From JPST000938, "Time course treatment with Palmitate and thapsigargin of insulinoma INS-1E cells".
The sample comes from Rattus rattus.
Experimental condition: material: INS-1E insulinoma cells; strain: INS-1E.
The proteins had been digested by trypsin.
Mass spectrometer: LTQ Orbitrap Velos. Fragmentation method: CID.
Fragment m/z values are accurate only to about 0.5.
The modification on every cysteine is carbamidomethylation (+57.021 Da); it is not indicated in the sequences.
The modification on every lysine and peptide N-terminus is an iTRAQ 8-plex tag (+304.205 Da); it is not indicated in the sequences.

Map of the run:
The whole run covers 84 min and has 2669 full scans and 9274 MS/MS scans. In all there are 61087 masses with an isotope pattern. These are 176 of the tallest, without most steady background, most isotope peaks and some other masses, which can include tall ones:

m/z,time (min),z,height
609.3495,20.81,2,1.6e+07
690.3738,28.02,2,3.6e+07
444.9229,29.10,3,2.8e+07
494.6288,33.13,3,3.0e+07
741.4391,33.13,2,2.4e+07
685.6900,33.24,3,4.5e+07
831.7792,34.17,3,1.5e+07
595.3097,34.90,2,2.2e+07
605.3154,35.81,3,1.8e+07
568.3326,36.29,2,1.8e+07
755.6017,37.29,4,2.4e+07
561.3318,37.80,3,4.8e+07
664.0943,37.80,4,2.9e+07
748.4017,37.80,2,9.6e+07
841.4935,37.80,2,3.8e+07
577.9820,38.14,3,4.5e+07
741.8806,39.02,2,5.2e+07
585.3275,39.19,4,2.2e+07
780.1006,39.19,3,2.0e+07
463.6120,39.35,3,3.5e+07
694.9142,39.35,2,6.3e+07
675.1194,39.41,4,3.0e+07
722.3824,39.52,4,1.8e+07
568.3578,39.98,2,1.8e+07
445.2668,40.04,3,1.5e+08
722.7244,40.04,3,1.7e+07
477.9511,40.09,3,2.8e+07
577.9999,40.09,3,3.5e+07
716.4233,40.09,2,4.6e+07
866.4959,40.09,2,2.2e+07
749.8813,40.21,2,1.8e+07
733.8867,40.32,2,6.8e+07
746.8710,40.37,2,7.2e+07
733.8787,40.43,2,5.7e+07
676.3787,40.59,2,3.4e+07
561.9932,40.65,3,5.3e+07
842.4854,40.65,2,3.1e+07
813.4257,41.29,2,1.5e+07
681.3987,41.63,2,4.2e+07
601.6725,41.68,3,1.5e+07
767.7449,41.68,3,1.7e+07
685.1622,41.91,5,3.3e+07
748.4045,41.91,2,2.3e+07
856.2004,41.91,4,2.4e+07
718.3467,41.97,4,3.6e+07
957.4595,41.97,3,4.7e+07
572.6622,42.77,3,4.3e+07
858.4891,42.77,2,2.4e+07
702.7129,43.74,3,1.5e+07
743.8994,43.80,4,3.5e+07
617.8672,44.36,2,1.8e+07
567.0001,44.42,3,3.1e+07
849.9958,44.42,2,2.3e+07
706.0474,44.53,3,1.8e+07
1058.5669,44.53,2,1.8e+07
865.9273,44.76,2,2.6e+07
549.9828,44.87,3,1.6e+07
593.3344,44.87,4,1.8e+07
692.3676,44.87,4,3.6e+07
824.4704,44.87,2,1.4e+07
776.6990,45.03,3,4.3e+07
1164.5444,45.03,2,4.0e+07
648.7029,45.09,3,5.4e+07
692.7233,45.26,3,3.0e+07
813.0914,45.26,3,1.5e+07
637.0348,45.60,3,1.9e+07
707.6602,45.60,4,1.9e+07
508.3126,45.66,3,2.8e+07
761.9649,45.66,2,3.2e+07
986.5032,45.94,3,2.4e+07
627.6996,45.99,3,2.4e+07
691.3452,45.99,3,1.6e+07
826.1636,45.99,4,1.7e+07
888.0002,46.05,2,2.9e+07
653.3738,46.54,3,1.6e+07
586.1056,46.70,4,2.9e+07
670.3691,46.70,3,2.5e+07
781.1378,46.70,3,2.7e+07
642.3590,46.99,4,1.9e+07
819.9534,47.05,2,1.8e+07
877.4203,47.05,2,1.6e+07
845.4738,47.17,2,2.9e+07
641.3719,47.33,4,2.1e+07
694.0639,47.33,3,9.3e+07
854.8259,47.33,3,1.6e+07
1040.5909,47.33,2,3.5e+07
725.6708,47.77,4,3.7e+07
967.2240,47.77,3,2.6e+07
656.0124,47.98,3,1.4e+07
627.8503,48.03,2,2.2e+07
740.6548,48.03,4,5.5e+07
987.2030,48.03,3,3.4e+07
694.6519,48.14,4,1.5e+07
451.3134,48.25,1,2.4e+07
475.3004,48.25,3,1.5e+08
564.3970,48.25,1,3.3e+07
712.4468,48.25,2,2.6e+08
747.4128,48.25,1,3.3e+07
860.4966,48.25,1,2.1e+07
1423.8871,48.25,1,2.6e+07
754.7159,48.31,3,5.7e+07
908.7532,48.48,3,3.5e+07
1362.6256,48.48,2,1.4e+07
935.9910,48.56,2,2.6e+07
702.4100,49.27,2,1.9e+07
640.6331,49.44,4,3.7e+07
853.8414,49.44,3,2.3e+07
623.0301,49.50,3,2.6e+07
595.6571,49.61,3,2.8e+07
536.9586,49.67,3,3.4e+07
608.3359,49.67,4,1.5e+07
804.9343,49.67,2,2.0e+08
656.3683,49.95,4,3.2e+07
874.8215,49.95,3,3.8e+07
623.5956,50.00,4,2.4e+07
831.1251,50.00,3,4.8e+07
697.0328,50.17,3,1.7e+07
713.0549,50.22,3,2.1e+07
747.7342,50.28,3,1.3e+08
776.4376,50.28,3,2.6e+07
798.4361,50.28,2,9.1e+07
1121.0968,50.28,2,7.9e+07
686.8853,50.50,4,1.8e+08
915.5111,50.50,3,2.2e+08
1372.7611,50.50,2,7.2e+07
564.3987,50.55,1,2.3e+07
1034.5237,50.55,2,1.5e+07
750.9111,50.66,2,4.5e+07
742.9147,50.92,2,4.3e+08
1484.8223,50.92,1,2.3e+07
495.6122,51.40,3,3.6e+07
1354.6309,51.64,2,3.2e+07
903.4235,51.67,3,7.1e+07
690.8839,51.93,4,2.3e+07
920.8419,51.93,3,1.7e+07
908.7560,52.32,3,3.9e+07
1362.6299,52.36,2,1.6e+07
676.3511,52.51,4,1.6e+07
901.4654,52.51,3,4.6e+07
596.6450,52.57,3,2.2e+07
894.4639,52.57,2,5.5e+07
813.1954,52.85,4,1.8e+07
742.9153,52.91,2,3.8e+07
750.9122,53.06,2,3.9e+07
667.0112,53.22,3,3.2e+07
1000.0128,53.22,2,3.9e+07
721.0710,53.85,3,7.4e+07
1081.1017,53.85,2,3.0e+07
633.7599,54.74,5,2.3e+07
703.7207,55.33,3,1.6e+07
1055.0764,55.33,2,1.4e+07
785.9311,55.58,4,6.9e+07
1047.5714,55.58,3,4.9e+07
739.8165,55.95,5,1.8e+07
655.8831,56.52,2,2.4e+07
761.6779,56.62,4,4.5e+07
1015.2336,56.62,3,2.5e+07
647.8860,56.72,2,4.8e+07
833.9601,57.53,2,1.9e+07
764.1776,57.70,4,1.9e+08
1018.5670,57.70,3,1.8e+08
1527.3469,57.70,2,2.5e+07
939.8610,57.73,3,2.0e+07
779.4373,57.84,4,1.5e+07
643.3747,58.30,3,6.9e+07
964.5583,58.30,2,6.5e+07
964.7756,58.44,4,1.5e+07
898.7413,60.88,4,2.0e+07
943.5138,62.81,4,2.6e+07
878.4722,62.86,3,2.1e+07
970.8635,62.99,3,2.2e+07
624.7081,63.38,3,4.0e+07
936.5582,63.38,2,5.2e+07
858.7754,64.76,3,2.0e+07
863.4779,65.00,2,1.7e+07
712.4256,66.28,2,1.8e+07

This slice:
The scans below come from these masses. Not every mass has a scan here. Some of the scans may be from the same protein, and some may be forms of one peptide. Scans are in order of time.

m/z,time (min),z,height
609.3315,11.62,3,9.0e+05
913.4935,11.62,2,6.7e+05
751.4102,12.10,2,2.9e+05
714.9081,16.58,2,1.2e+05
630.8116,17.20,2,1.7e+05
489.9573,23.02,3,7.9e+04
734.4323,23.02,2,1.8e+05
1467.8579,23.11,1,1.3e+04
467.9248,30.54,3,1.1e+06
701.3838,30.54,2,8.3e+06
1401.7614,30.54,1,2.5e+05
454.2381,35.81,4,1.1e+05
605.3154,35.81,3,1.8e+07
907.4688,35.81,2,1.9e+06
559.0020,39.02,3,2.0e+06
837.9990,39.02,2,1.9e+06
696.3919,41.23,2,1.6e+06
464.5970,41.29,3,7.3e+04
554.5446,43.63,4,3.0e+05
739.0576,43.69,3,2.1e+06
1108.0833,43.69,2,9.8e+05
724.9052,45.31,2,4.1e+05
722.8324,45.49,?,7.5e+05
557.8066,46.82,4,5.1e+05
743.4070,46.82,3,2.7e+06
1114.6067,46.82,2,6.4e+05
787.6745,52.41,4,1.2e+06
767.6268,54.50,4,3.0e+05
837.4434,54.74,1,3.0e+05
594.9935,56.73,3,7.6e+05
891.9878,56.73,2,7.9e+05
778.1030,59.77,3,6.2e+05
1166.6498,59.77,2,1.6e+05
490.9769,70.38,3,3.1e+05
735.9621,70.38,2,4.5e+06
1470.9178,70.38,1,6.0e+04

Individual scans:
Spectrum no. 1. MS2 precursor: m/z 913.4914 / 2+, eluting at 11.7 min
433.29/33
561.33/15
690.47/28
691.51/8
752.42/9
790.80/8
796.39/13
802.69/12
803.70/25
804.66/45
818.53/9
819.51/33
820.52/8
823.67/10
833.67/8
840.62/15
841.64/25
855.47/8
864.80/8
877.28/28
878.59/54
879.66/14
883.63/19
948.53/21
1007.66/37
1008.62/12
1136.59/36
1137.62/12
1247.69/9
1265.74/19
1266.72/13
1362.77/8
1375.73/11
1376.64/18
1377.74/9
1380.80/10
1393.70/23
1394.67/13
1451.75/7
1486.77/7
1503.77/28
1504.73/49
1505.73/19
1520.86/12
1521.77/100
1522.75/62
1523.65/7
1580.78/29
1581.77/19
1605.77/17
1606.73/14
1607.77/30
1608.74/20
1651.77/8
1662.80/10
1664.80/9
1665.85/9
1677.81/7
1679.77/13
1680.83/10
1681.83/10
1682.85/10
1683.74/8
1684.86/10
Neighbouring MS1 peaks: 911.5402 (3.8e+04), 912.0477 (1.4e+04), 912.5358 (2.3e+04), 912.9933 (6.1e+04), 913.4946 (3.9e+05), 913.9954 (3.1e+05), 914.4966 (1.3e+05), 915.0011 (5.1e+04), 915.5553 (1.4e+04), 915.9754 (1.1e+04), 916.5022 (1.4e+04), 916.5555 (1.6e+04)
Putative IDs:
#1 QQEEEKAEAR (confidence 99%)
Protein: U3 small nucleolar RNA-interacting protein 2 (Rrp9, F7EPW8, Rattus norvegicus)
Assigned peaks: 878.59 y5; 1007.66 y6; 1136.59 y7; 819.51 b4; 433.29 b1; 1580.78 b8; 690.47 b3; 1393.70 y9; 948.53 b5; 1265.74 y8; 1581.77 b8+i; 561.33 b2; 879.66 y5+i; 1266.72 y8+i; 1394.67 y9+i; 1137.62 y7+i; 1008.62 y6+i; 1375.73 y9-H2O; 1380.80 b6; 1247.69 y8-H2O; 820.52 b4+i; 691.51 b3+i; 1362.77 b6-H2O; 1451.75 b7

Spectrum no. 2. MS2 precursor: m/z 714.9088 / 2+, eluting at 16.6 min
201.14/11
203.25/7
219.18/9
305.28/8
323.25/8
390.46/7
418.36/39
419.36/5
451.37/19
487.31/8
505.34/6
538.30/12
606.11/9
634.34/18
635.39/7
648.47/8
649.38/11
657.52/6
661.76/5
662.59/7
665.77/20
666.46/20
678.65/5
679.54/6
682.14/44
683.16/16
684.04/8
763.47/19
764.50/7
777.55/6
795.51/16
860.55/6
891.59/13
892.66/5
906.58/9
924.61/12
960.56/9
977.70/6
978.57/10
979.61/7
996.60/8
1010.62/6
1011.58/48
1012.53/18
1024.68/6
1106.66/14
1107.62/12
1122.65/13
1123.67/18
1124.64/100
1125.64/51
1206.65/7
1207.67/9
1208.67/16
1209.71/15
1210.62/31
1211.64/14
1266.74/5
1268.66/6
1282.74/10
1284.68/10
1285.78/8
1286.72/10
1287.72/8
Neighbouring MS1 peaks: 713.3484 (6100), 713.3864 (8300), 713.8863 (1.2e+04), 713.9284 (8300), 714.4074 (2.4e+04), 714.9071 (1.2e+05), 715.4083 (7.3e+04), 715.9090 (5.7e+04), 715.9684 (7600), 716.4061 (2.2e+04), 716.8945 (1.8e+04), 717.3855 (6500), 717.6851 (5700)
Putative IDs:
#1 LSEEQSK (confidence 99%)
Protein: Transmembrane protease serine 11G (Tmprss11g, Q5QSK2, Rattus norvegicus)
Assigned peaks: 1011.58 y6; 418.36 b1; 666.46 y3; 451.37 y1; 763.47 b4; 634.34 b3; 1012.53 y6+i; 795.51 y4; 891.59 b5; 924.61 y5; 538.30 y2; 649.38 y3-NH3; 978.57 b6; 960.56 b6-H2O; 906.58 y5-H2O; 648.47 y3-H2O; 487.31 b2-H2O; 635.39 b3+i; 764.50 b4+i; 979.61 b6+i; 390.46 a1; 505.34 b2; 777.55 y4-H2O; 892.66 b5+i; 419.36 b1+i

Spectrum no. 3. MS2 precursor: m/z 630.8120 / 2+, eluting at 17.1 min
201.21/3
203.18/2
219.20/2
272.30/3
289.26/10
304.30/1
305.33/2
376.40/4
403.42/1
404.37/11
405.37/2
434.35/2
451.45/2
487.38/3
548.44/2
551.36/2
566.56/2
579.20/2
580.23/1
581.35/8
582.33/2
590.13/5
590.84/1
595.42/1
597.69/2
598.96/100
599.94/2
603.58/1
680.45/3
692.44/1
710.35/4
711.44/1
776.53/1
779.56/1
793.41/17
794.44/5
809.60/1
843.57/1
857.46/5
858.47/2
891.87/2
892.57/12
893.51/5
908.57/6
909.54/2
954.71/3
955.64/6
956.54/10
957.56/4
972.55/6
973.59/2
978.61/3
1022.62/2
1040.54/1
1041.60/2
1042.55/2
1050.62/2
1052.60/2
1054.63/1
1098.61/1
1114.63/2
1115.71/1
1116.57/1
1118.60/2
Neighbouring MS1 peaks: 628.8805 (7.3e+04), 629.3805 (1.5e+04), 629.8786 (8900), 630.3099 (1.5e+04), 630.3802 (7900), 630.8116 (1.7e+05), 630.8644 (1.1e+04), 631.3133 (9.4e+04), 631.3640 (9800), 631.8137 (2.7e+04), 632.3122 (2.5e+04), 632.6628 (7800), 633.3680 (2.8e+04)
Putative IDs:
#1 VM(+15.99)EYENR (confidence 90%)
Protein: Calcium uptake protein 1, mitochondrial (Micu1, Q6P6Q9, Rattus norvegicus)
Assigned peaks: 404.37 b1; 289.26 y2; 581.35 y4; 972.55 b5; 857.46 y6; 376.40 a1; 710.35 y5; 272.30 y2-NH3; 680.45 b3; 973.59 b5+i; 582.33 y4+i; 858.47 y6+i; 405.37 b1+i; 711.44 y5+i

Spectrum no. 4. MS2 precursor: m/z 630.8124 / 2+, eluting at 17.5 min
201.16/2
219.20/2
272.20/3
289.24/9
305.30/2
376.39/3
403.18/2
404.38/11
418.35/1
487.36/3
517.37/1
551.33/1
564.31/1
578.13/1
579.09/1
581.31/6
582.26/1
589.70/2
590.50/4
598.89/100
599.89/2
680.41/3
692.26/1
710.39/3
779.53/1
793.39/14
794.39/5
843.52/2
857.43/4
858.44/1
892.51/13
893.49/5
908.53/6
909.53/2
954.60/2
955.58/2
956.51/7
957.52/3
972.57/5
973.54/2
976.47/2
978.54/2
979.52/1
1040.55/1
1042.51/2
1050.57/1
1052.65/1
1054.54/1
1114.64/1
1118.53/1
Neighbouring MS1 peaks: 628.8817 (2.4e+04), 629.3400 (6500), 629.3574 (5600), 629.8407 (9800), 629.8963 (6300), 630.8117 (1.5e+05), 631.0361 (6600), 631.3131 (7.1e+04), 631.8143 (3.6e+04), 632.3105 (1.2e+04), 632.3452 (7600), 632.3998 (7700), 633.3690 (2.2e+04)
Same precursor as scan 3 and at about the same time. Shared peaks include that scan's b1, b3, b5, y2, y4, y5 and y6.
Putative IDs:
#1 VM(+15.99)EYENR (confidence 99%)
Protein: Calcium uptake protein 1, mitochondrial (Micu1, Q6P6Q9, Rattus norvegicus)
Assigned peaks: 404.38 b1; 289.24 y2; 581.31 y4; 972.57 b5; 857.43 y6; 376.39 a1; 272.20 y2-NH3; 680.41 b3; 710.39 y5; 973.54 b5+i; 843.52 b4; 582.26 y4+i; 858.44 y6+i

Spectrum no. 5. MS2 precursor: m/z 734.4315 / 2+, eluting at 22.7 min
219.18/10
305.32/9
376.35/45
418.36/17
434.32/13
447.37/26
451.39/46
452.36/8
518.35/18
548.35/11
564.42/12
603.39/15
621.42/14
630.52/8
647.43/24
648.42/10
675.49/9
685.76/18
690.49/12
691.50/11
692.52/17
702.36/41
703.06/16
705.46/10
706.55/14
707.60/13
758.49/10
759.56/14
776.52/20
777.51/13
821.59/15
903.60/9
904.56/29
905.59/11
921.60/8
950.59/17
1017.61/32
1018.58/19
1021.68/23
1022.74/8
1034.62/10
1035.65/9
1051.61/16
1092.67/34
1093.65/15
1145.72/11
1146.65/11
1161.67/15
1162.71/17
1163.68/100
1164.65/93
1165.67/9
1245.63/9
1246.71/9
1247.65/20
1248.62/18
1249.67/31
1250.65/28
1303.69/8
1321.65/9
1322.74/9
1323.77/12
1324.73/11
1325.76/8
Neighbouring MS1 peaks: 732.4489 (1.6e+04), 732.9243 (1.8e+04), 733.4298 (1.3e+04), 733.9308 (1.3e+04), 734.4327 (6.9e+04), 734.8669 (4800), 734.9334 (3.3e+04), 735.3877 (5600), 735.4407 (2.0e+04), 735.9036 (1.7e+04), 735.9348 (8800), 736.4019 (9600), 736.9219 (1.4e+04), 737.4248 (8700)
Putative IDs:
#1 AAAEEQIK (confidence 99%)
Protein: Importin 9 (Ipo9, D4A857, Rattus norvegicus)
Assigned peaks: 451.39 y1; 376.35 b1; 1092.67 y7; 1017.61 b7; 904.56 b6; 447.37 b2; 647.43 b4; 1021.68 y6; 776.52 b5; 1018.58 b7+i; 518.35 b3; 692.52 y3; 950.59 y5; 821.59 y4; 1093.65 y7+i; 434.32 y1-NH3; 564.42 y2; 905.59 b6+i; 648.42 b4+i; 758.49 b5-H2O; 675.49 y3-NH3; 1022.74 y6+i; 452.36 y1+i

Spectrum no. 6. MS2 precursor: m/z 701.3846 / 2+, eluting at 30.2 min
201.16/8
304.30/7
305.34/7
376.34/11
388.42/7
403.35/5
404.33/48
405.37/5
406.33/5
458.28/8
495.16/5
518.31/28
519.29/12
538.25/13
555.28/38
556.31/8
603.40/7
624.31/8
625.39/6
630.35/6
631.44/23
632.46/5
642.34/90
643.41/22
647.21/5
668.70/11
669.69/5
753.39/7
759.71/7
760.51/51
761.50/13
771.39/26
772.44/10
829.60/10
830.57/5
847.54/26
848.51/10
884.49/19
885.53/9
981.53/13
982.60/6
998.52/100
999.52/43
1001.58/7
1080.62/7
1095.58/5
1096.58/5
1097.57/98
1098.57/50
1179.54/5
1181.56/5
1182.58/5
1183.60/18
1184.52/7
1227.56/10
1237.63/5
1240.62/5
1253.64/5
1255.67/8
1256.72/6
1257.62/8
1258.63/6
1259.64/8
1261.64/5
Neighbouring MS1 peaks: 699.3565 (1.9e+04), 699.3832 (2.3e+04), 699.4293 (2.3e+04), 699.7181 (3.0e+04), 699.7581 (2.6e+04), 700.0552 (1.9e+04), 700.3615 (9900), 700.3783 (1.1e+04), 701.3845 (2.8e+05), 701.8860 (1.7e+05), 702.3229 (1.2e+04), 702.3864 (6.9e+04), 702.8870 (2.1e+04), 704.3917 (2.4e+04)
Putative IDs:
#1 VNLESPGPER (confidence 99%)
Protein: Neurosecretory protein VGF (Vgf, P20156, Rattus norvegicus)
Assigned peaks: 998.52 y9; 642.34 y6; 760.51 b4; 404.33 b1; 999.52 y9+i; 555.28 y5; 518.31 b2; 847.54 b5; 771.39 y7; 631.44 b3; 643.41 y6+i; 884.49 y8; 538.25 y5-NH3; 761.50 b4+i; 981.53 y9-NH3; 519.29 b2+i; 376.34 a1; 848.51 b5+i; 829.60 b5-H2O; 1227.56 b9; 772.44 y7+i; 885.53 y8+i; 624.31 y6-H2O; 556.31 y5+i; 458.28 y4; 603.40 a3; 1001.58 b7; 753.39 y7-H2O; 304.30 y2; 1080.62 b8-H2O; 982.60 y9-NH3+i; 405.37 b1+i; 632.46 b3+i

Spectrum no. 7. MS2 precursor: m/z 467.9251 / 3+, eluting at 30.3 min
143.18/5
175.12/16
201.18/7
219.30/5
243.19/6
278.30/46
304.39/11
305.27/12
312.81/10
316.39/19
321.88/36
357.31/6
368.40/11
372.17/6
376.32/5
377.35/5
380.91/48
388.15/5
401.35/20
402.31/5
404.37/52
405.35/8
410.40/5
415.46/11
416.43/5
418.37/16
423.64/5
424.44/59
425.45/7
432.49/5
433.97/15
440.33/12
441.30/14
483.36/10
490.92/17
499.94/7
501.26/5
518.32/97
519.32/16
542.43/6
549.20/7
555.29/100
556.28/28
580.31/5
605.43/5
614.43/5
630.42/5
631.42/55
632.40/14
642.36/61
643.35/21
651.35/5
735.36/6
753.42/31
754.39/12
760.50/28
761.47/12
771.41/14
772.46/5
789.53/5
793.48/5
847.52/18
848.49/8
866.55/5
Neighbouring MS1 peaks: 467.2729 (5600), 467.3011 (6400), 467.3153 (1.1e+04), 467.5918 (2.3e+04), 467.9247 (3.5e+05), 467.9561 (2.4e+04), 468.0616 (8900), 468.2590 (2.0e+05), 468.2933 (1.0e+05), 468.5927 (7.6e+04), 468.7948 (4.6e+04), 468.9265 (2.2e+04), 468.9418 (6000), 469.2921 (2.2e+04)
Same neutral mass as scan 6, in a different charge state and at about the same time. The peaks in common include that scan's b1, b2, b3, b4, b5, y5, y6 and y7.
Putative IDs:
#1 VNLESPGPER (confidence 99%)
Protein: Neurosecretory protein VGF (Vgf, P20156, Rattus norvegicus)
Assigned peaks: 555.29 y5; 518.32 b2; 642.36 y6; 424.44 b5²⁺; 631.42 b3; 404.37 b1; 380.91 b4²⁺; 278.30 y5²⁺; 321.88 y6²⁺; 760.50 b4; 556.28 y5+i; 643.35 y6+i; 401.35 y3; 316.39 b3²⁺; 847.52 b5; 490.92 y9-H2O²⁺; 175.12 y1; 519.32 b2+i; 433.97 y8-H2O²⁺; 441.30 y4-NH3; 771.41 y7; 632.40 b3+i; 761.47 b4+i; 440.33 y4-H2O; 415.46 b5-H2O²⁺; 312.81 y6-H2O²⁺; 405.35 b1+i; 848.49 b5+i; 201.18 y3²⁺; 499.94 y9²⁺; 402.31 y3+i; 605.43 b9-H2O²⁺; 772.46 y7+i; 376.32 a1

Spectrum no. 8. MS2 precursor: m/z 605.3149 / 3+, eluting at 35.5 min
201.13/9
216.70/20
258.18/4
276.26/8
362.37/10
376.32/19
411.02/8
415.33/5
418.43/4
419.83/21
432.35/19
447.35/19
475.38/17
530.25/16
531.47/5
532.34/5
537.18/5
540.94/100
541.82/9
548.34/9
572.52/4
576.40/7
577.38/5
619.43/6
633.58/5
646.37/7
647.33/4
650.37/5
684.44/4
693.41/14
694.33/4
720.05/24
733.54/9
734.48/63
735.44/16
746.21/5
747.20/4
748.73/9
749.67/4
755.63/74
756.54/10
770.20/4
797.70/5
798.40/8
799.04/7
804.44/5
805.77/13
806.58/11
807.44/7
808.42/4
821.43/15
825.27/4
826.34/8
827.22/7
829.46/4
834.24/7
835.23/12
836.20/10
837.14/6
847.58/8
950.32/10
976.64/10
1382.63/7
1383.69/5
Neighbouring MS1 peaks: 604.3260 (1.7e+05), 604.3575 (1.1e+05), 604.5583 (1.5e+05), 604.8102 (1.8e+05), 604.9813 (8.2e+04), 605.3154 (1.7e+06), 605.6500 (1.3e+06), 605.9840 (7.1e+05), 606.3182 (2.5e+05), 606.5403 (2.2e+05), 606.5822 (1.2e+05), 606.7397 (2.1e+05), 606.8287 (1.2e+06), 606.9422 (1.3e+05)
Putative IDs:
#1 AATADLEQYDRTR (confidence 99%)
Protein: Nucleobindin-2 (Nucb2, Q9JI85, Rattus norvegicus)
Assigned peaks: 540.94 y8²⁺; 734.48 b5; 720.05 y12²⁺; 419.83 y6²⁺; 216.70 y3²⁺; 432.35 y3; 376.32 b1; 447.35 b2; 475.38 y7-H2O²⁺; 530.25 y4-NH3 or b3-H2O; 735.44 b5+i; 821.43 y6-NH3; 693.41 y5-NH3; 976.64 b7; 548.34 b3; 847.58 b6; 276.26 y2; 1382.63 b10; 619.43 b4; 1383.69 b10+i; 770.20 b11²⁺; 694.33 y5-NH3+i; 258.18 y2-H2O; 684.44 y11²⁺; 829.46 b6-H2O

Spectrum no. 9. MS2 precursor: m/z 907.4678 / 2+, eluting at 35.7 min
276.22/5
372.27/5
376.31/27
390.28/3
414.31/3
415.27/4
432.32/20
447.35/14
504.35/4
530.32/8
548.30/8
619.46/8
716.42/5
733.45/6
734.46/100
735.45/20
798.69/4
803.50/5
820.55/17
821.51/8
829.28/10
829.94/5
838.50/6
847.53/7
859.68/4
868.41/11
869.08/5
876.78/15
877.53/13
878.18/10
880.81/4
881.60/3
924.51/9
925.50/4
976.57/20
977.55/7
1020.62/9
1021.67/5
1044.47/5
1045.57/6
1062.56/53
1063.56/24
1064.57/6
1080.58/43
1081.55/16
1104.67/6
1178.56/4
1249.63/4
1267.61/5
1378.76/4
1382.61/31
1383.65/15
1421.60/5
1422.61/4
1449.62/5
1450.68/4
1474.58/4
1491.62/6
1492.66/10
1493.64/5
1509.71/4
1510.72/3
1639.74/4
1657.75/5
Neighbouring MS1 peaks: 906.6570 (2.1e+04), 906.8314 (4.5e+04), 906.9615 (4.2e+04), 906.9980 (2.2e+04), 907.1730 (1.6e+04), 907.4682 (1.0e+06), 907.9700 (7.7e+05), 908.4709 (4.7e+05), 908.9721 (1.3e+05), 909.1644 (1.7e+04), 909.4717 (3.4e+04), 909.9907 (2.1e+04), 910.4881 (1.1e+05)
Same neutral mass as scan 8, in a different charge state and at about the same time. The peaks in common include that scan's b3, b4, b5, b6, b7, b10, y2 and y3.
Putative IDs:
#1 AATADLEQYDRTR (confidence 99%)
Protein: Nucleobindin-2 (Nucb2, Q9JI85, Rattus norvegicus)
Assigned peaks: 734.46 b5; 1062.56 y8-H2O; 1080.58 y8; 1382.61 b10; 376.31 b1; 432.32 y3; 976.57 b7; 735.45 b5+i; 820.55 b12²⁺ or y6-H2O; 1081.55 y8+i; 1383.65 b10+i; 447.35 b2; 530.32 y4-NH3 or b3-H2O; 548.30 b3; 619.46 b4; 977.55 b7+i; 847.53 b6; 838.50 y6; 1104.67 b8; 716.42 b5-H2O; 276.22 y2; 1267.61 b9; 1639.74 b12; 1178.56 y9-NH3; 415.27 y3-NH3; 414.31 y3-H2O

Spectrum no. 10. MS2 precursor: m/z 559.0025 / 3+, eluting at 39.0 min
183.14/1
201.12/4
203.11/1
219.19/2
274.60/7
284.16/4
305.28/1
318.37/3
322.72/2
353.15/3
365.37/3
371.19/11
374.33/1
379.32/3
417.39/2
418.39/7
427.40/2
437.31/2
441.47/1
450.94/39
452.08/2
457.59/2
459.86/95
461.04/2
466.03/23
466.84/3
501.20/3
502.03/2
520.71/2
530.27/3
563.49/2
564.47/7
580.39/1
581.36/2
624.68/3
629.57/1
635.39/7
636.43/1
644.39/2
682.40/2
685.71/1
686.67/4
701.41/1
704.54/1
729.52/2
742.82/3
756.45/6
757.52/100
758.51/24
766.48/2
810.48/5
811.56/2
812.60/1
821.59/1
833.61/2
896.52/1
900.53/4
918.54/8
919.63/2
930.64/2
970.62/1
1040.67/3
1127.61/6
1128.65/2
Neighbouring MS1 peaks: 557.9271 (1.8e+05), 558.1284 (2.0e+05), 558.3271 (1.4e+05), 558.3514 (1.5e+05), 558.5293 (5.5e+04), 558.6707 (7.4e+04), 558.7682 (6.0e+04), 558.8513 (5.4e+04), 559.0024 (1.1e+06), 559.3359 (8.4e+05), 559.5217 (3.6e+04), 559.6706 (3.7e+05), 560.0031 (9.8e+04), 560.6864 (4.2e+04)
Putative IDs:
#1 IEPIPGESPK (confidence 99%)
Protein: Eukaryotic translation initiation factor 5B (Eif5b, B2GUV7, Rattus norvegicus)
Assigned peaks: 757.52 b4; 459.86 y6²⁺; 450.94 y6-H2O²⁺; 758.51 b4+i; 918.54 y6; 635.39 y3; 418.39 b1; 564.47 b8²⁺; 1127.61 b8; 900.53 y6-H2O; 1040.67 b7; 318.37 y3²⁺; 919.63 y6+i; 636.43 y3+i

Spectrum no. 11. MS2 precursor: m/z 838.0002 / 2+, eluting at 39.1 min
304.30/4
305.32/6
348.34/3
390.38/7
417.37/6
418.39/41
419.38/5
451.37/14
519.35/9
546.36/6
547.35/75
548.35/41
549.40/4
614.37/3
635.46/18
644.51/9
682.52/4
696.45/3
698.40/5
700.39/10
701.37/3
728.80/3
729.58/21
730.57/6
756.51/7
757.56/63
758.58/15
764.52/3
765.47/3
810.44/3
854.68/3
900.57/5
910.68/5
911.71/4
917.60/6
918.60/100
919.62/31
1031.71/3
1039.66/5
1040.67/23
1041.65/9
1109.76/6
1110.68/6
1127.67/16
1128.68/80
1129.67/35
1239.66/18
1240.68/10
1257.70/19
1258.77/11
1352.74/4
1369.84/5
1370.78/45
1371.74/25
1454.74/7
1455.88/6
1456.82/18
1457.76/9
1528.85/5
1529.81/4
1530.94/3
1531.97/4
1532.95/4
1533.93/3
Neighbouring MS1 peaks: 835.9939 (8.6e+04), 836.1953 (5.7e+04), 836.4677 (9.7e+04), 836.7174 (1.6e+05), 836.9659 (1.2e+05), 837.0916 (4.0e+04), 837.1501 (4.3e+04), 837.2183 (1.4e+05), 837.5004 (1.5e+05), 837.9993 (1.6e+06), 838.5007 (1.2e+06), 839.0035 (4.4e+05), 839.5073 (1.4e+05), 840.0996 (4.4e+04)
The same neutral mass as scan 10, at another charge and at about the same time. The peaks in common include scan 10's b1, b4, b7, b8, y3 and y6.
Putative IDs:
#1 IEPIPGESPK (confidence 99%)
Protein: Eukaryotic translation initiation factor 5B (Eif5b, B2GUV7, Rattus norvegicus)
Assigned peaks: 918.60 y6; 1128.68 y8; 547.35 b2; 757.56 b4; 418.39 b1; 1129.67 y8+i; 919.62 y6+i; 1040.67 b7; 729.58 a4; 1257.70 y9; 635.46 y3; 1239.66 y9-H2O; 1127.67 b8; 758.58 b4+i; 451.37 y1; 1258.77 y9+i; 1041.65 b7+i; 644.51 b3; 519.35 a2; 390.38 a1; 1109.76 b8-H2O; 419.38 b1+i; 900.57 y6-H2O; 764.52 y4; 1031.71 y7; 854.68 b5

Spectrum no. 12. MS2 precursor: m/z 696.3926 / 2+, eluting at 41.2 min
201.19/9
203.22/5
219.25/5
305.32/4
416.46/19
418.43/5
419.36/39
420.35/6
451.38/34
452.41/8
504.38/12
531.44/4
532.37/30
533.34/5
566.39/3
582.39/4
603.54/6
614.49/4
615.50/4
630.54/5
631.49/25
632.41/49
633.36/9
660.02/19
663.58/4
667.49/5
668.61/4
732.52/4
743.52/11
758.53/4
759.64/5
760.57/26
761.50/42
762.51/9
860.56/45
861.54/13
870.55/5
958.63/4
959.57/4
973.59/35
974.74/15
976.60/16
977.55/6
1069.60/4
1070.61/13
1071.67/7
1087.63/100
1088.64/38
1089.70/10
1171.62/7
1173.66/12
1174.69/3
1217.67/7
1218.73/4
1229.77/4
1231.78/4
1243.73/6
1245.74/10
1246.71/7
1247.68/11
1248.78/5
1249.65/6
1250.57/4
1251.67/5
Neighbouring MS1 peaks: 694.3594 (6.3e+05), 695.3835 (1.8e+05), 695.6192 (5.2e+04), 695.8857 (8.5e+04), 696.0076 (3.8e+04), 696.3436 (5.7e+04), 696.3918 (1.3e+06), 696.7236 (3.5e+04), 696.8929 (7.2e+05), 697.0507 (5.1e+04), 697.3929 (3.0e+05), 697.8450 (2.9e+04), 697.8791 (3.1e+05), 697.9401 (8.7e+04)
Putative IDs:
#1 NLVESELQR (confidence 99%)
Protein: Coiled-coil and C2 domain-containing protein 1A (Cc2d1a, Q66HA5, Rattus norvegicus)
Assigned peaks: 632.41 y5; 860.56 y7; 761.50 y6; 419.36 b1; 973.59 y8; 532.37 b2; 760.57 b4; 631.49 b3; 416.46 y3; 976.60 b6; 974.74 y8+i; 861.54 y7+i; 504.38 a2; 743.52 b4-NH3; 1089.70 b7; 633.36 y5+i; 762.51 y6+i; 1217.67 b8; 603.54 a3; 977.55 b6+i; 420.35 b1+i; 533.34 b2+i; 958.63 b6-H2O; 1218.73 b8+i; 732.52 a4

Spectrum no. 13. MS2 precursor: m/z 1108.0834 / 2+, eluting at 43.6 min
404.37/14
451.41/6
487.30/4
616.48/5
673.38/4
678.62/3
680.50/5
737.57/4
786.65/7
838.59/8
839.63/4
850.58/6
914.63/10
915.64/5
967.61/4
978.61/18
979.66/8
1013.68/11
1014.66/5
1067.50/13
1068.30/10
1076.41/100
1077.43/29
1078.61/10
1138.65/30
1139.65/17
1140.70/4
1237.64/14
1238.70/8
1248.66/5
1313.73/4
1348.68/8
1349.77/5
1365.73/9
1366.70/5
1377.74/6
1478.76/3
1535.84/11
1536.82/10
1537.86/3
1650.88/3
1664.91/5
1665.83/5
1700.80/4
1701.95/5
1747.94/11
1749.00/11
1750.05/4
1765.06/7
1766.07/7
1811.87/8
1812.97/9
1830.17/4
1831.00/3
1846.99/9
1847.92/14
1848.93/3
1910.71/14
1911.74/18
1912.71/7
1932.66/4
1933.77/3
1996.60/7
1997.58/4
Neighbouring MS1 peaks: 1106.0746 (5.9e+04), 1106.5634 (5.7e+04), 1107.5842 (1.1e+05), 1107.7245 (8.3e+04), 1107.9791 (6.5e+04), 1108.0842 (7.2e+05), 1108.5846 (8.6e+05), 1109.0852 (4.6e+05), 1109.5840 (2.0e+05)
Putative IDs:
#1 VM(+15.99)EGLQVGNECLNK (confidence 99%)
Protein: Charged multivesicular body protein 6 (Chmp6, A0A8I6AQ75, Rattus norvegicus)
Assigned peaks: 1138.65 y7; 978.61 b6; 1139.65 y7+i; 404.37 b1; 1237.64 y8; 1749.00 b13-NH3+i; 1747.94 b13-NH3; 1535.84 y11; 1536.82 y11+i; 1812.97 y13+i; 1365.73 y9; 1348.68 y9-NH3; 1811.87 y13; 838.59 y4; 1238.70 y8+i; 979.66 b6+i; 1766.07 b13+i; 1765.06 b13; 1377.74 b10; 451.41 y1; 850.58 b5; 680.50 b3; 1664.91 y12; 1366.70 y9+i; 1665.83 y12+i; 1248.66 b9; 967.61 y5; 839.63 y4+i; 737.57 b4; 1650.88 b12; 1478.76 y10; 678.62 y3

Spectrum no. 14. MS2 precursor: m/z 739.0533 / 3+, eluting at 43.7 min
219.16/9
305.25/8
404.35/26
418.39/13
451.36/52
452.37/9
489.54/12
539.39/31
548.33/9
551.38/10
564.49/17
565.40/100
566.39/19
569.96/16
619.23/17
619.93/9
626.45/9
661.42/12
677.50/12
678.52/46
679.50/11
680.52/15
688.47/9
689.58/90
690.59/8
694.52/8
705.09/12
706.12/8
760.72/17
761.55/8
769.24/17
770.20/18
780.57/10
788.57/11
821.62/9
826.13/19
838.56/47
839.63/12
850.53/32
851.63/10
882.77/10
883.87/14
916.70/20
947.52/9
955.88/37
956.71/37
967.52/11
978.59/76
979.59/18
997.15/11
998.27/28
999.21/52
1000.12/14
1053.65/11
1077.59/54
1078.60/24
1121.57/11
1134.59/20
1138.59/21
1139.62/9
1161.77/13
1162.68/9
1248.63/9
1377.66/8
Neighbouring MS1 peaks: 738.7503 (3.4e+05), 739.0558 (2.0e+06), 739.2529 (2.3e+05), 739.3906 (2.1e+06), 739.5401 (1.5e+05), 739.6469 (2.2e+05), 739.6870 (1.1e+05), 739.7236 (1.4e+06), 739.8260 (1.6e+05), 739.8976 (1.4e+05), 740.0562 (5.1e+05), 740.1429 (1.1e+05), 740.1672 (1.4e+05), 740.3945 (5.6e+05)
The same neutral mass as scan 13, at another charge and at about the same time. The peaks in common include scan 13's b6, b9, b10, y1, y3, y4, y5 and y7.
Putative IDs:
#1 VM(+15.99)EGLQVGNECLNK (confidence 90%)
Protein: Charged multivesicular body protein 6 (Chmp6, A0A8I6AQ75, Rattus norvegicus)
Assigned peaks: 565.40 y2; 689.58 b10²⁺; 978.59 b6; 1077.59 b7; 451.36 y1; 838.56 y4; 678.52 y3; 850.53 b5; 539.39 b7²⁺; 404.35 b1; 1078.60 b7+i; 1138.59 y7; 1134.59 b8; 566.39 y2+i; 826.13 b12²⁺; 979.59 b6+i; 619.23 y8²⁺; 569.96 y7²⁺; 680.52 b10-H2O²⁺ or b3; 661.42 y3-NH3; 839.63 y4+i; 967.52 y5; 1121.57 y7-NH3; 679.50 y3+i; 551.38 b2; 851.63 b5+i; 1139.62 y7+i; 1248.63 b9; 452.37 y1+i; 1377.66 b10

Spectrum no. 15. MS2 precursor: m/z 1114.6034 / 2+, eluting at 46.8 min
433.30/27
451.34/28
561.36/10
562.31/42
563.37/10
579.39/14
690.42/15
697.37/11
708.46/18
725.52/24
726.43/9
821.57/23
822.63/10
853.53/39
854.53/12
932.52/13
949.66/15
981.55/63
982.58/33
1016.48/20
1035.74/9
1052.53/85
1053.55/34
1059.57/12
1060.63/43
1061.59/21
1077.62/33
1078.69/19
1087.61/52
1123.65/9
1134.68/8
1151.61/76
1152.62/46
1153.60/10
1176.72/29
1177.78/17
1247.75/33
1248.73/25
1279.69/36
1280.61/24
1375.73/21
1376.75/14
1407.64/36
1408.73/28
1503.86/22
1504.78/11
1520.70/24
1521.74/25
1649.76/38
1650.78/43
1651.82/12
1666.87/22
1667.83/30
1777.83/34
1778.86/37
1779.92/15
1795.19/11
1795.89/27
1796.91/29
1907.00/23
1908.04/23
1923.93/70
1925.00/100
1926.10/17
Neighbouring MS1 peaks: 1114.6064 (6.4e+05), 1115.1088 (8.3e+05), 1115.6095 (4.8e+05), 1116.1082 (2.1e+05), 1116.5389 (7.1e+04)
Putative IDs:
#1 QEYQQAVQQLEQK (confidence 99%)
Protein: Nucleobindin-2 (Nucb2, Q9JI85, Rattus norvegicus)
Assigned peaks: 1052.53 b6; 1151.61 b7; 981.55 b5; 1152.62 b7+i; 1650.78 b11+i; 1060.63 y6-NH3; 562.31 b2; 853.53 b4; 1649.76 b11; 1778.86 b12+i; 1407.64 b9; 1279.69 b8; 1777.83 b12; 1053.55 b6+i; 1247.75 y8; 1077.62 y6; 982.58 b5+i; 1796.91 y12+i; 1176.72 y7; 1408.73 b9+i; 451.34 y1; 1795.89 y12; 433.30 b1; 1521.74 b10+i; 1248.73 y8+i; 1520.70 b10; 1280.61 b8+i; 725.52 b3; 821.57 y4; 1503.86 y10; 1666.87 y11; 1375.73 y9; 1061.59 y6-NH3+i; 1078.69 y6+i; 708.46 y3; 1177.78 y7+i; 690.42 y3-H2O; 949.66 y5; 1376.75 y9+i; 579.39 y2; 932.52 y5-NH3; 854.53 b4+i; 1059.57 y6-H2O; 697.37 a3; 1504.78 y10+i; 822.63 y4+i; 563.37 b2+i; 561.36 y2-H2O; 726.43 b3+i; 1123.65 a7; 1134.68 b7-NH3

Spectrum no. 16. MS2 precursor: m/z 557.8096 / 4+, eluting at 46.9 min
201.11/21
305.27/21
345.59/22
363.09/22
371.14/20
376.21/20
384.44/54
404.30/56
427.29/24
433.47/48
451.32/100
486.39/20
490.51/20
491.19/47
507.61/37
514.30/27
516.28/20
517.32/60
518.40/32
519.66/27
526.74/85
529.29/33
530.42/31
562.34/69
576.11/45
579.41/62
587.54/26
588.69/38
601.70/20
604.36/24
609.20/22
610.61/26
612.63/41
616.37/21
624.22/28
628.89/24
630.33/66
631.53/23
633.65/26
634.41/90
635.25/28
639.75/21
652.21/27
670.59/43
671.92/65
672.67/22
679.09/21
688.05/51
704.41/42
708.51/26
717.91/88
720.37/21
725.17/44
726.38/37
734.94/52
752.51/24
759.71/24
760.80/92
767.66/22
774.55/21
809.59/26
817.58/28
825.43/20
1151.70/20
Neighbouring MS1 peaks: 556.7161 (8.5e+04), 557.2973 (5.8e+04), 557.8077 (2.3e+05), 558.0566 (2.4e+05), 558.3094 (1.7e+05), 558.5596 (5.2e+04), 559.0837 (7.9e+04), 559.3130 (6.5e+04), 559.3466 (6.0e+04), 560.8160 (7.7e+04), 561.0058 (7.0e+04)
The same neutral mass as scan 15, in a different charge state and at about the same time. The peaks in common include scan 15's b2, b7, y1, y2 and y3.
Putative IDs:
#1 QEYQQAVQQLEQK (confidence 99%)
Protein: Nucleobindin-2 (Nucb2, Q9JI85, Rattus norvegicus)
Assigned peaks: 451.32 y1; 760.80 b10²⁺; 526.74 b6²⁺; 562.34 b2; 579.41 y2; 704.41 b9²⁺; 588.69 y7²⁺; 708.51 y3; 752.51 y10²⁺; 1151.70 b7

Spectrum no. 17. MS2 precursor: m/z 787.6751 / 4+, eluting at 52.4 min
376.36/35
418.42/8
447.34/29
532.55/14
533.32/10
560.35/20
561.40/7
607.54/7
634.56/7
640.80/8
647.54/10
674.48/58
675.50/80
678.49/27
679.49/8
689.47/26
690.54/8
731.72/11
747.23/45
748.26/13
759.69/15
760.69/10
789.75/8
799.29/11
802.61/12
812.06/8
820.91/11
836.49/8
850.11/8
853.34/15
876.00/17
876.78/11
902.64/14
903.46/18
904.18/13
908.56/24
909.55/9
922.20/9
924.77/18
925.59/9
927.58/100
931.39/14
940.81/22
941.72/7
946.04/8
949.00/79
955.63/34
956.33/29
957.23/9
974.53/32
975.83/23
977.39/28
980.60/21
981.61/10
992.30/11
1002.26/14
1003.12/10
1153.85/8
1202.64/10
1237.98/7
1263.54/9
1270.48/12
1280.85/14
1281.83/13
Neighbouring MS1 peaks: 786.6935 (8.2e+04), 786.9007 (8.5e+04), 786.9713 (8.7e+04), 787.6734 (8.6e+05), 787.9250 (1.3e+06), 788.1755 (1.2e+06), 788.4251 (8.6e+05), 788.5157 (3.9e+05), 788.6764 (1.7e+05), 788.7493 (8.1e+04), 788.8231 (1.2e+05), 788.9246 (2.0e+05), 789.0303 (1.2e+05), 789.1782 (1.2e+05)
Putative IDs:
#1 AALEM(+15.99)KEEELVSERTEAFTIAR (confidence 99%)
Protein: ATP-binding cassette sub-family D member 1 (Abcd1, D3ZHR2, Rattus norvegicus)
Assigned peaks: 747.23 y13²⁺; 376.36 b1; 447.34 b2; 678.49 y6; 689.47 b4; 908.56 y8; 940.81 y16²⁺; 560.35 b3; 876.00 y15²⁺; 1280.85 y11; 1281.83 y11+i; 802.61 y14-H2O²⁺; 909.55 y8+i; 836.49 b5; 679.49 y6+i; 640.80 y11²⁺; 561.40 b3+i; 607.54 y5

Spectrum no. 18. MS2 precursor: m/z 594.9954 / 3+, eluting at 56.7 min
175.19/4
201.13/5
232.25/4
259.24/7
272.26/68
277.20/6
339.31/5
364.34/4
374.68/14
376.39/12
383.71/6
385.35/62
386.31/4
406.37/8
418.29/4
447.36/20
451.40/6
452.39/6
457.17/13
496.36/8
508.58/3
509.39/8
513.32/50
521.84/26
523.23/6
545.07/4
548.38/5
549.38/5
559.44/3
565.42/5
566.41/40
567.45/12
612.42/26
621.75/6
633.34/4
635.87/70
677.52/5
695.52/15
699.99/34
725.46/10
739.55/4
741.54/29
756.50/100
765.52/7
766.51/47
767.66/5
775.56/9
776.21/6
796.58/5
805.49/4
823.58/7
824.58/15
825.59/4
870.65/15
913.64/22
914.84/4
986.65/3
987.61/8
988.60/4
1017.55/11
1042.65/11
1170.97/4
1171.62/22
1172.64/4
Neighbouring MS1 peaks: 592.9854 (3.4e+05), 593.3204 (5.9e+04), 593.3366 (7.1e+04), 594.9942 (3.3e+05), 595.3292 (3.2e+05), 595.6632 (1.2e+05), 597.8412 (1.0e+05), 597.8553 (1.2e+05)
Putative IDs:
#1 AAFTAFEEVQLPR (confidence 99%)
Protein: Uncharacterized protein RGD1310931_predicted (Ccdc124, A6K9Y9, Rattus norvegicus)
Assigned peaks: 756.50 b11²⁺; 635.87 b9²⁺; 272.26 y2; 385.35 y3; 513.32 y4; 766.51 b5; 566.41 a3; 699.99 b10²⁺; 741.54 y6; 612.42 y5; 521.84 b7²⁺; 1171.62 b8; 913.64 b6; 447.36 b2; 695.52 b4; 870.65 y7; 457.17 b6²⁺; 376.39 b1; 1042.65 b7; 1017.55 y8; 496.36 y4-NH3; 509.39 y8²⁺; 677.52 b4-H2O; 767.66 b5+i; 175.19 y1; 545.07 y9²⁺; 914.84 b6+i; 386.31 y3+i

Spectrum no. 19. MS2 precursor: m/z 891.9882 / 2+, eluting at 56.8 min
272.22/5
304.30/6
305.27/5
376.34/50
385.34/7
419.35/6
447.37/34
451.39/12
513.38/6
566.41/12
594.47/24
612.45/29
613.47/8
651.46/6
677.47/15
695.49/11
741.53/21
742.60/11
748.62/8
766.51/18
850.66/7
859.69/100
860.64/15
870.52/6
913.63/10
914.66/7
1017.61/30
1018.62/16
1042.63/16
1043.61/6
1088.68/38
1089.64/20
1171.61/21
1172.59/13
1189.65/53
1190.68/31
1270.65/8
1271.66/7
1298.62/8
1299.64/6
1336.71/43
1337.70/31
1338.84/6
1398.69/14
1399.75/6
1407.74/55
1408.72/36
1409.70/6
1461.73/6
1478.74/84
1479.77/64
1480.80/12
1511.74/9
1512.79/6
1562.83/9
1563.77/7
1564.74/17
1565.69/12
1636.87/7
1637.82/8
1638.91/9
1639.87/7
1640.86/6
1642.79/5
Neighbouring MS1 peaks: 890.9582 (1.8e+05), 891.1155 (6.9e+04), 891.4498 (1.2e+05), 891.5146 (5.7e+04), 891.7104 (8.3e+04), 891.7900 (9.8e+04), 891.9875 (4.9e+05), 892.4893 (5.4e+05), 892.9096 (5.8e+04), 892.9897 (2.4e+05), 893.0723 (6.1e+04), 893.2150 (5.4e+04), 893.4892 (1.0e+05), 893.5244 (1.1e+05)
The same neutral mass as scan 18, at another charge and at about the same time. The peaks in common include scan 18's b8, y2, y3, y4, y5, y6, y7 and y8.
Putative IDs:
#1 AAFTAFEEVQLPR (confidence 99%)
Protein: Uncharacterized protein RGD1310931_predicted (Ccdc124, A6K9Y9, Rattus norvegicus)
Assigned peaks: 1407.74 y12; 1189.65 y10; 376.34 b1; 1336.71 y11; 1088.68 y9; 1408.72 y12+i; 447.37 b2; 1337.70 y11+i; 1190.68 y10+i; 1017.61 y8; 612.45 y5; 594.47 b3 or y5-H2O; 741.53 y6; 1171.61 b8; 1089.64 y9+i; 766.51 b5; 1018.62 y8+i; 1042.63 b7; 677.47 b4-H2O; 1398.69 b10; 1172.59 b8+i; 566.41 a3; 695.49 b4; 742.60 y6+i; 913.63 b6; 1511.74 b11; 748.62 b5-H2O; 1270.65 b9; 613.47 y5+i; 385.34 y3; 1271.66 b9+i; 914.66 b6+i; 419.35 a2; 1399.75 b10+i; 1512.79 b11+i; 870.52 y7; 1043.61 b7+i; 513.38 y4; 272.22 y2

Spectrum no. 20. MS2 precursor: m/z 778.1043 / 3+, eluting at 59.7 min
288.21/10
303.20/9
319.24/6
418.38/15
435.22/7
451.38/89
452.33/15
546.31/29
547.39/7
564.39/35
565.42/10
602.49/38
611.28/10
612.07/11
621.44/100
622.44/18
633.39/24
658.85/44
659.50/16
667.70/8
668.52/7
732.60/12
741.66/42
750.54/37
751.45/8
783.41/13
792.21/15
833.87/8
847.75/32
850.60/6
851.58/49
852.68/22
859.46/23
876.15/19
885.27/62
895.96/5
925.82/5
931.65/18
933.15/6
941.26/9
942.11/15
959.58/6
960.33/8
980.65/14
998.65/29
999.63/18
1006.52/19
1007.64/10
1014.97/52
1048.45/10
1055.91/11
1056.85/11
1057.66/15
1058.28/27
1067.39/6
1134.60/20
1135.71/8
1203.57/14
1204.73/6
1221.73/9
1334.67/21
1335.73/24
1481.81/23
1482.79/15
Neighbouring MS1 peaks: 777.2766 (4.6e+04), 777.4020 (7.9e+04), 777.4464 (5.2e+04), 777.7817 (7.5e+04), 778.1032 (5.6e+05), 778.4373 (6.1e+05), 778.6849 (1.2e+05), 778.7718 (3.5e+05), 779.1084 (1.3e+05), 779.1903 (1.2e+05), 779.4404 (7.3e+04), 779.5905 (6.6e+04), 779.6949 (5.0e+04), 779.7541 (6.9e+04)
Putative IDs:
#1 LQSPEFQSLFTEGLK (confidence 99%)
Protein: CCA tRNA nucleotidyltransferase 1, mitochondrial (Trnt1, Q4VBH2, Rattus norvegicus)
Assigned peaks: 621.44 y3; 451.38 y1; 885.27 b13²⁺; 851.58 y5; 658.85 b9-H2O²⁺; 741.66 b10²⁺; 602.49 b8-H2O²⁺; 750.54 y4; 564.39 y2; 847.75 b12-H2O²⁺; 998.65 y6; 546.31 b2; 633.39 b3; 859.46 b5; 1481.81 b10; 852.68 y5+i; 1334.67 b9; 1134.60 b7; 1006.52 b6; 876.15 b13-H2O²⁺; 622.44 y3+i; 999.63 y6+i; 1482.79 b10+i; 792.21 b11²⁺; 418.38 b1; 452.33 y1+i; 980.65 y6-H2O; 611.28 b8²⁺; 1007.64 b6+i; 565.42 y2+i; 1221.73 b8; 751.45 y4+i; 1135.71 b7+i; 850.60 y12²⁺

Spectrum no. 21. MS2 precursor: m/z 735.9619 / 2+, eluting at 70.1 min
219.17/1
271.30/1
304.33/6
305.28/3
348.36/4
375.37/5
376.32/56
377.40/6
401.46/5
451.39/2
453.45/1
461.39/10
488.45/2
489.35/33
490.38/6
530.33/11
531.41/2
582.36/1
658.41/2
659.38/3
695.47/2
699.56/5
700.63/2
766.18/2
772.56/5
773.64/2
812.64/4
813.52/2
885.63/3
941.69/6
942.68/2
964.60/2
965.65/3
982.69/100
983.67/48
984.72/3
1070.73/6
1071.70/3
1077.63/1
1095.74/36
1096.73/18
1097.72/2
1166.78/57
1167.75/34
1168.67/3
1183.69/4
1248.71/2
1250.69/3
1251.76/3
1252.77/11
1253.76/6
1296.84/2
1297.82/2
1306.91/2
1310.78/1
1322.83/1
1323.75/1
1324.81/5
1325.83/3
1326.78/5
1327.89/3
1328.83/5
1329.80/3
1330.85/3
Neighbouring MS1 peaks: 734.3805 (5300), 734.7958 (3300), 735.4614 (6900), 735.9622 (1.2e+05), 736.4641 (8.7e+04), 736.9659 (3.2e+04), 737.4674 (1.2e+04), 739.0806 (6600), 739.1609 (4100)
Putative IDs:
#1 ALPILEELLR (confidence 99%)
Protein: Protein O-mannosyl-transferase TMTC3 (Tmtc3, A6IG92, Rattus norvegicus)
Assigned peaks: 982.69 y8; 376.32 b1; 983.67 y8+i; 1095.74 y9; 489.35 b2; 1096.73 y9+i; 530.33 y4; 461.39 a2; 1070.73 b7; 941.69 b6; 490.38 b2+i; 377.40 b1+i; 401.46 y3; 772.56 y6; 699.56 b4; 348.36 a1; 812.64 b5; 1183.69 b8; 885.63 y7; 965.65 y8-NH3; 1071.70 b7+i; 659.38 y5; 942.68 b6+i; 773.64 y6+i; 1296.84 b9; 700.63 b4+i; 531.41 y4+i; 1297.82 b9+i; 813.52 b5+i

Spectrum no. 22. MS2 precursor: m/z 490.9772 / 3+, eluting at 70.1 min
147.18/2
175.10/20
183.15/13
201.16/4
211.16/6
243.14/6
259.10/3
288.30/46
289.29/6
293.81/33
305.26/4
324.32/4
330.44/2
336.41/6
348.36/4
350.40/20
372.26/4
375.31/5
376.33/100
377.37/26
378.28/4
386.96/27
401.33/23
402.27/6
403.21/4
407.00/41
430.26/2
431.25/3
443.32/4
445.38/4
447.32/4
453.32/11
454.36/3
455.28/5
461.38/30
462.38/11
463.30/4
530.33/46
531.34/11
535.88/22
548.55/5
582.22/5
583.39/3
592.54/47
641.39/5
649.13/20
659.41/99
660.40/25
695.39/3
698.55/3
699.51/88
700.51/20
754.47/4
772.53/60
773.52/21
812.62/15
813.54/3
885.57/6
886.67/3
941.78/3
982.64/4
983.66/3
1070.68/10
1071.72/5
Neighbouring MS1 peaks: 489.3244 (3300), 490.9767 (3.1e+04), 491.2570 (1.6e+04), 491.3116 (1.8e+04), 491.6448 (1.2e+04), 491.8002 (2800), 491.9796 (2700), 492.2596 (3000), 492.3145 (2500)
Same neutral mass as scan 21, in a different charge state and at about the same time. Shared peaks include that scan's b6, b7, y3, y4, y5, y6, y7 and y8.
Putative IDs:
#1 ALPILEELLR (confidence 99%)
Protein: Protein O-mannosyl-transferase TMTC3 (Tmtc3, A6IG92, Rattus norvegicus)
Assigned peaks: 376.33 b1; 659.41 y5; 699.51 b4; 772.53 y6; 592.54 b8²⁺; 530.33 y4; 288.30 y2; 407.00 b5²⁺; 293.81 b3²⁺; 461.38 a2; 386.96 y6²⁺; 377.37 b1+i; 660.40 y5+i; 401.33 y3; 535.88 b7²⁺; 773.52 y6+i; 175.10 y1; 649.13 b9²⁺; 700.51 b4+i; 350.40 b4²⁺; 812.62 b5; 531.34 y4+i; 1070.68 b7; 885.57 y7; 402.27 y3+i; 1071.72 b7+i; 548.55 y9²⁺; 641.39 y5-H2O; 982.64 y8; 443.32 y7²⁺; 754.47 y6-H2O; 201.16 y3²⁺; 348.36 a1; 813.54 b5+i; 886.67 y7+i; 941.78 b6; 983.66 y8+i; 330.44 y5²⁺

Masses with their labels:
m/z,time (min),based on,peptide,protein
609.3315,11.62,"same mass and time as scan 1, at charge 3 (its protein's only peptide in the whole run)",QQEEEKAEAR,Rrp9 (rests on one peptide)
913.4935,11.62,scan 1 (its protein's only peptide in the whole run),QQEEEKAEAR,Rrp9 (rests on one peptide)
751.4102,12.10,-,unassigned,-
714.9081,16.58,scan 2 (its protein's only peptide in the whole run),LSEEQSK,Tmprss11g (rests on one peptide)
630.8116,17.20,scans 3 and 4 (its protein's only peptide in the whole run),VM(+15.99)EYENR,Micu1 (rests on one peptide)
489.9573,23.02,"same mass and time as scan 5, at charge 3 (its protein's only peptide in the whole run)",AAAEEQIK,Ipo9 (rests on one peptide)
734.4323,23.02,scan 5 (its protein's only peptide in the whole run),AAAEEQIK,Ipo9 (rests on one peptide)
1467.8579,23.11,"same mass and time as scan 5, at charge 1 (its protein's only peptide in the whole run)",AAAEEQIK,Ipo9 (rests on one peptide)
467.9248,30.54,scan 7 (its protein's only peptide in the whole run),VNLESPGPER,Vgf (rests on one peptide)
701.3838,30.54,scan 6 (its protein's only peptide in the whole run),VNLESPGPER,Vgf (rests on one peptide)
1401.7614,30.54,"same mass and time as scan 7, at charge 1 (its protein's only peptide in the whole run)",VNLESPGPER,Vgf (rests on one peptide)
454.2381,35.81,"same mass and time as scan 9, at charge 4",AATADLEQYDRTR,Nucb2
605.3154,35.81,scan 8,AATADLEQYDRTR,Nucb2
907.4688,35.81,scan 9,AATADLEQYDRTR,Nucb2
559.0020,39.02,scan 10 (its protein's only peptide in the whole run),IEPIPGESPK,Eif5b (rests on one peptide)
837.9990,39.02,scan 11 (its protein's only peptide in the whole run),IEPIPGESPK,Eif5b (rests on one peptide)
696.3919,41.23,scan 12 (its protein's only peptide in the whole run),NLVESELQR,Cc2d1a (rests on one peptide)
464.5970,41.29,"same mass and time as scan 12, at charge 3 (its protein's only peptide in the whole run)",NLVESELQR,Cc2d1a (rests on one peptide)
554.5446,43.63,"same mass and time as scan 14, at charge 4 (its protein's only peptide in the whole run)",VM(+15.99)EGLQVGNECLNK,Chmp6 (rests on one peptide)
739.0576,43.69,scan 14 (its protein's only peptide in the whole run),VM(+15.99)EGLQVGNECLNK,Chmp6 (rests on one peptide)
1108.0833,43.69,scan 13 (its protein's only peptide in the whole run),VM(+15.99)EGLQVGNECLNK,Chmp6 (rests on one peptide)
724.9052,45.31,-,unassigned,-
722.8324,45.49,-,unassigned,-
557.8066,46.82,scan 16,QEYQQAVQQLEQK,Nucb2
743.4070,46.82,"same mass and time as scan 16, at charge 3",QEYQQAVQQLEQK,Nucb2
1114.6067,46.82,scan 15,QEYQQAVQQLEQK,Nucb2
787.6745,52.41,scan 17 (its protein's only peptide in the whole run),AALEM(+15.99)KEEELVSERTEAFTIAR,Abcd1 (rests on one peptide)
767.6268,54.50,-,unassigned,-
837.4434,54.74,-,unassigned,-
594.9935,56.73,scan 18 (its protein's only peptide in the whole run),AAFTAFEEVQLPR,Ccdc124 (rests on one peptide)
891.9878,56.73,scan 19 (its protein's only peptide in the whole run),AAFTAFEEVQLPR,Ccdc124 (rests on one peptide)
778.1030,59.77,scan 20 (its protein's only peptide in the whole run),LQSPEFQSLFTEGLK,Trnt1 (rests on one peptide)
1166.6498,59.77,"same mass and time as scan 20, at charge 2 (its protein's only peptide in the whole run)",LQSPEFQSLFTEGLK,Trnt1 (rests on one peptide)
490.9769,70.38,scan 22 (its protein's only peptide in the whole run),ALPILEELLR,Tmtc3 (rests on one peptide)
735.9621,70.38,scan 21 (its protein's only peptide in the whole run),ALPILEELLR,Tmtc3 (rests on one peptide)
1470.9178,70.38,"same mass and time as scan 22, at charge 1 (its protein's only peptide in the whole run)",ALPILEELLR,Tmtc3 (rests on one peptide)

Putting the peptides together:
- Scans 8, 9, 15 and 16: 2 peptides of Nucleobindin-2 (Nucb2, Q9JI85, Rattus norvegicus). These scans cover residues 161-173 and 387-399 of its 420 residues.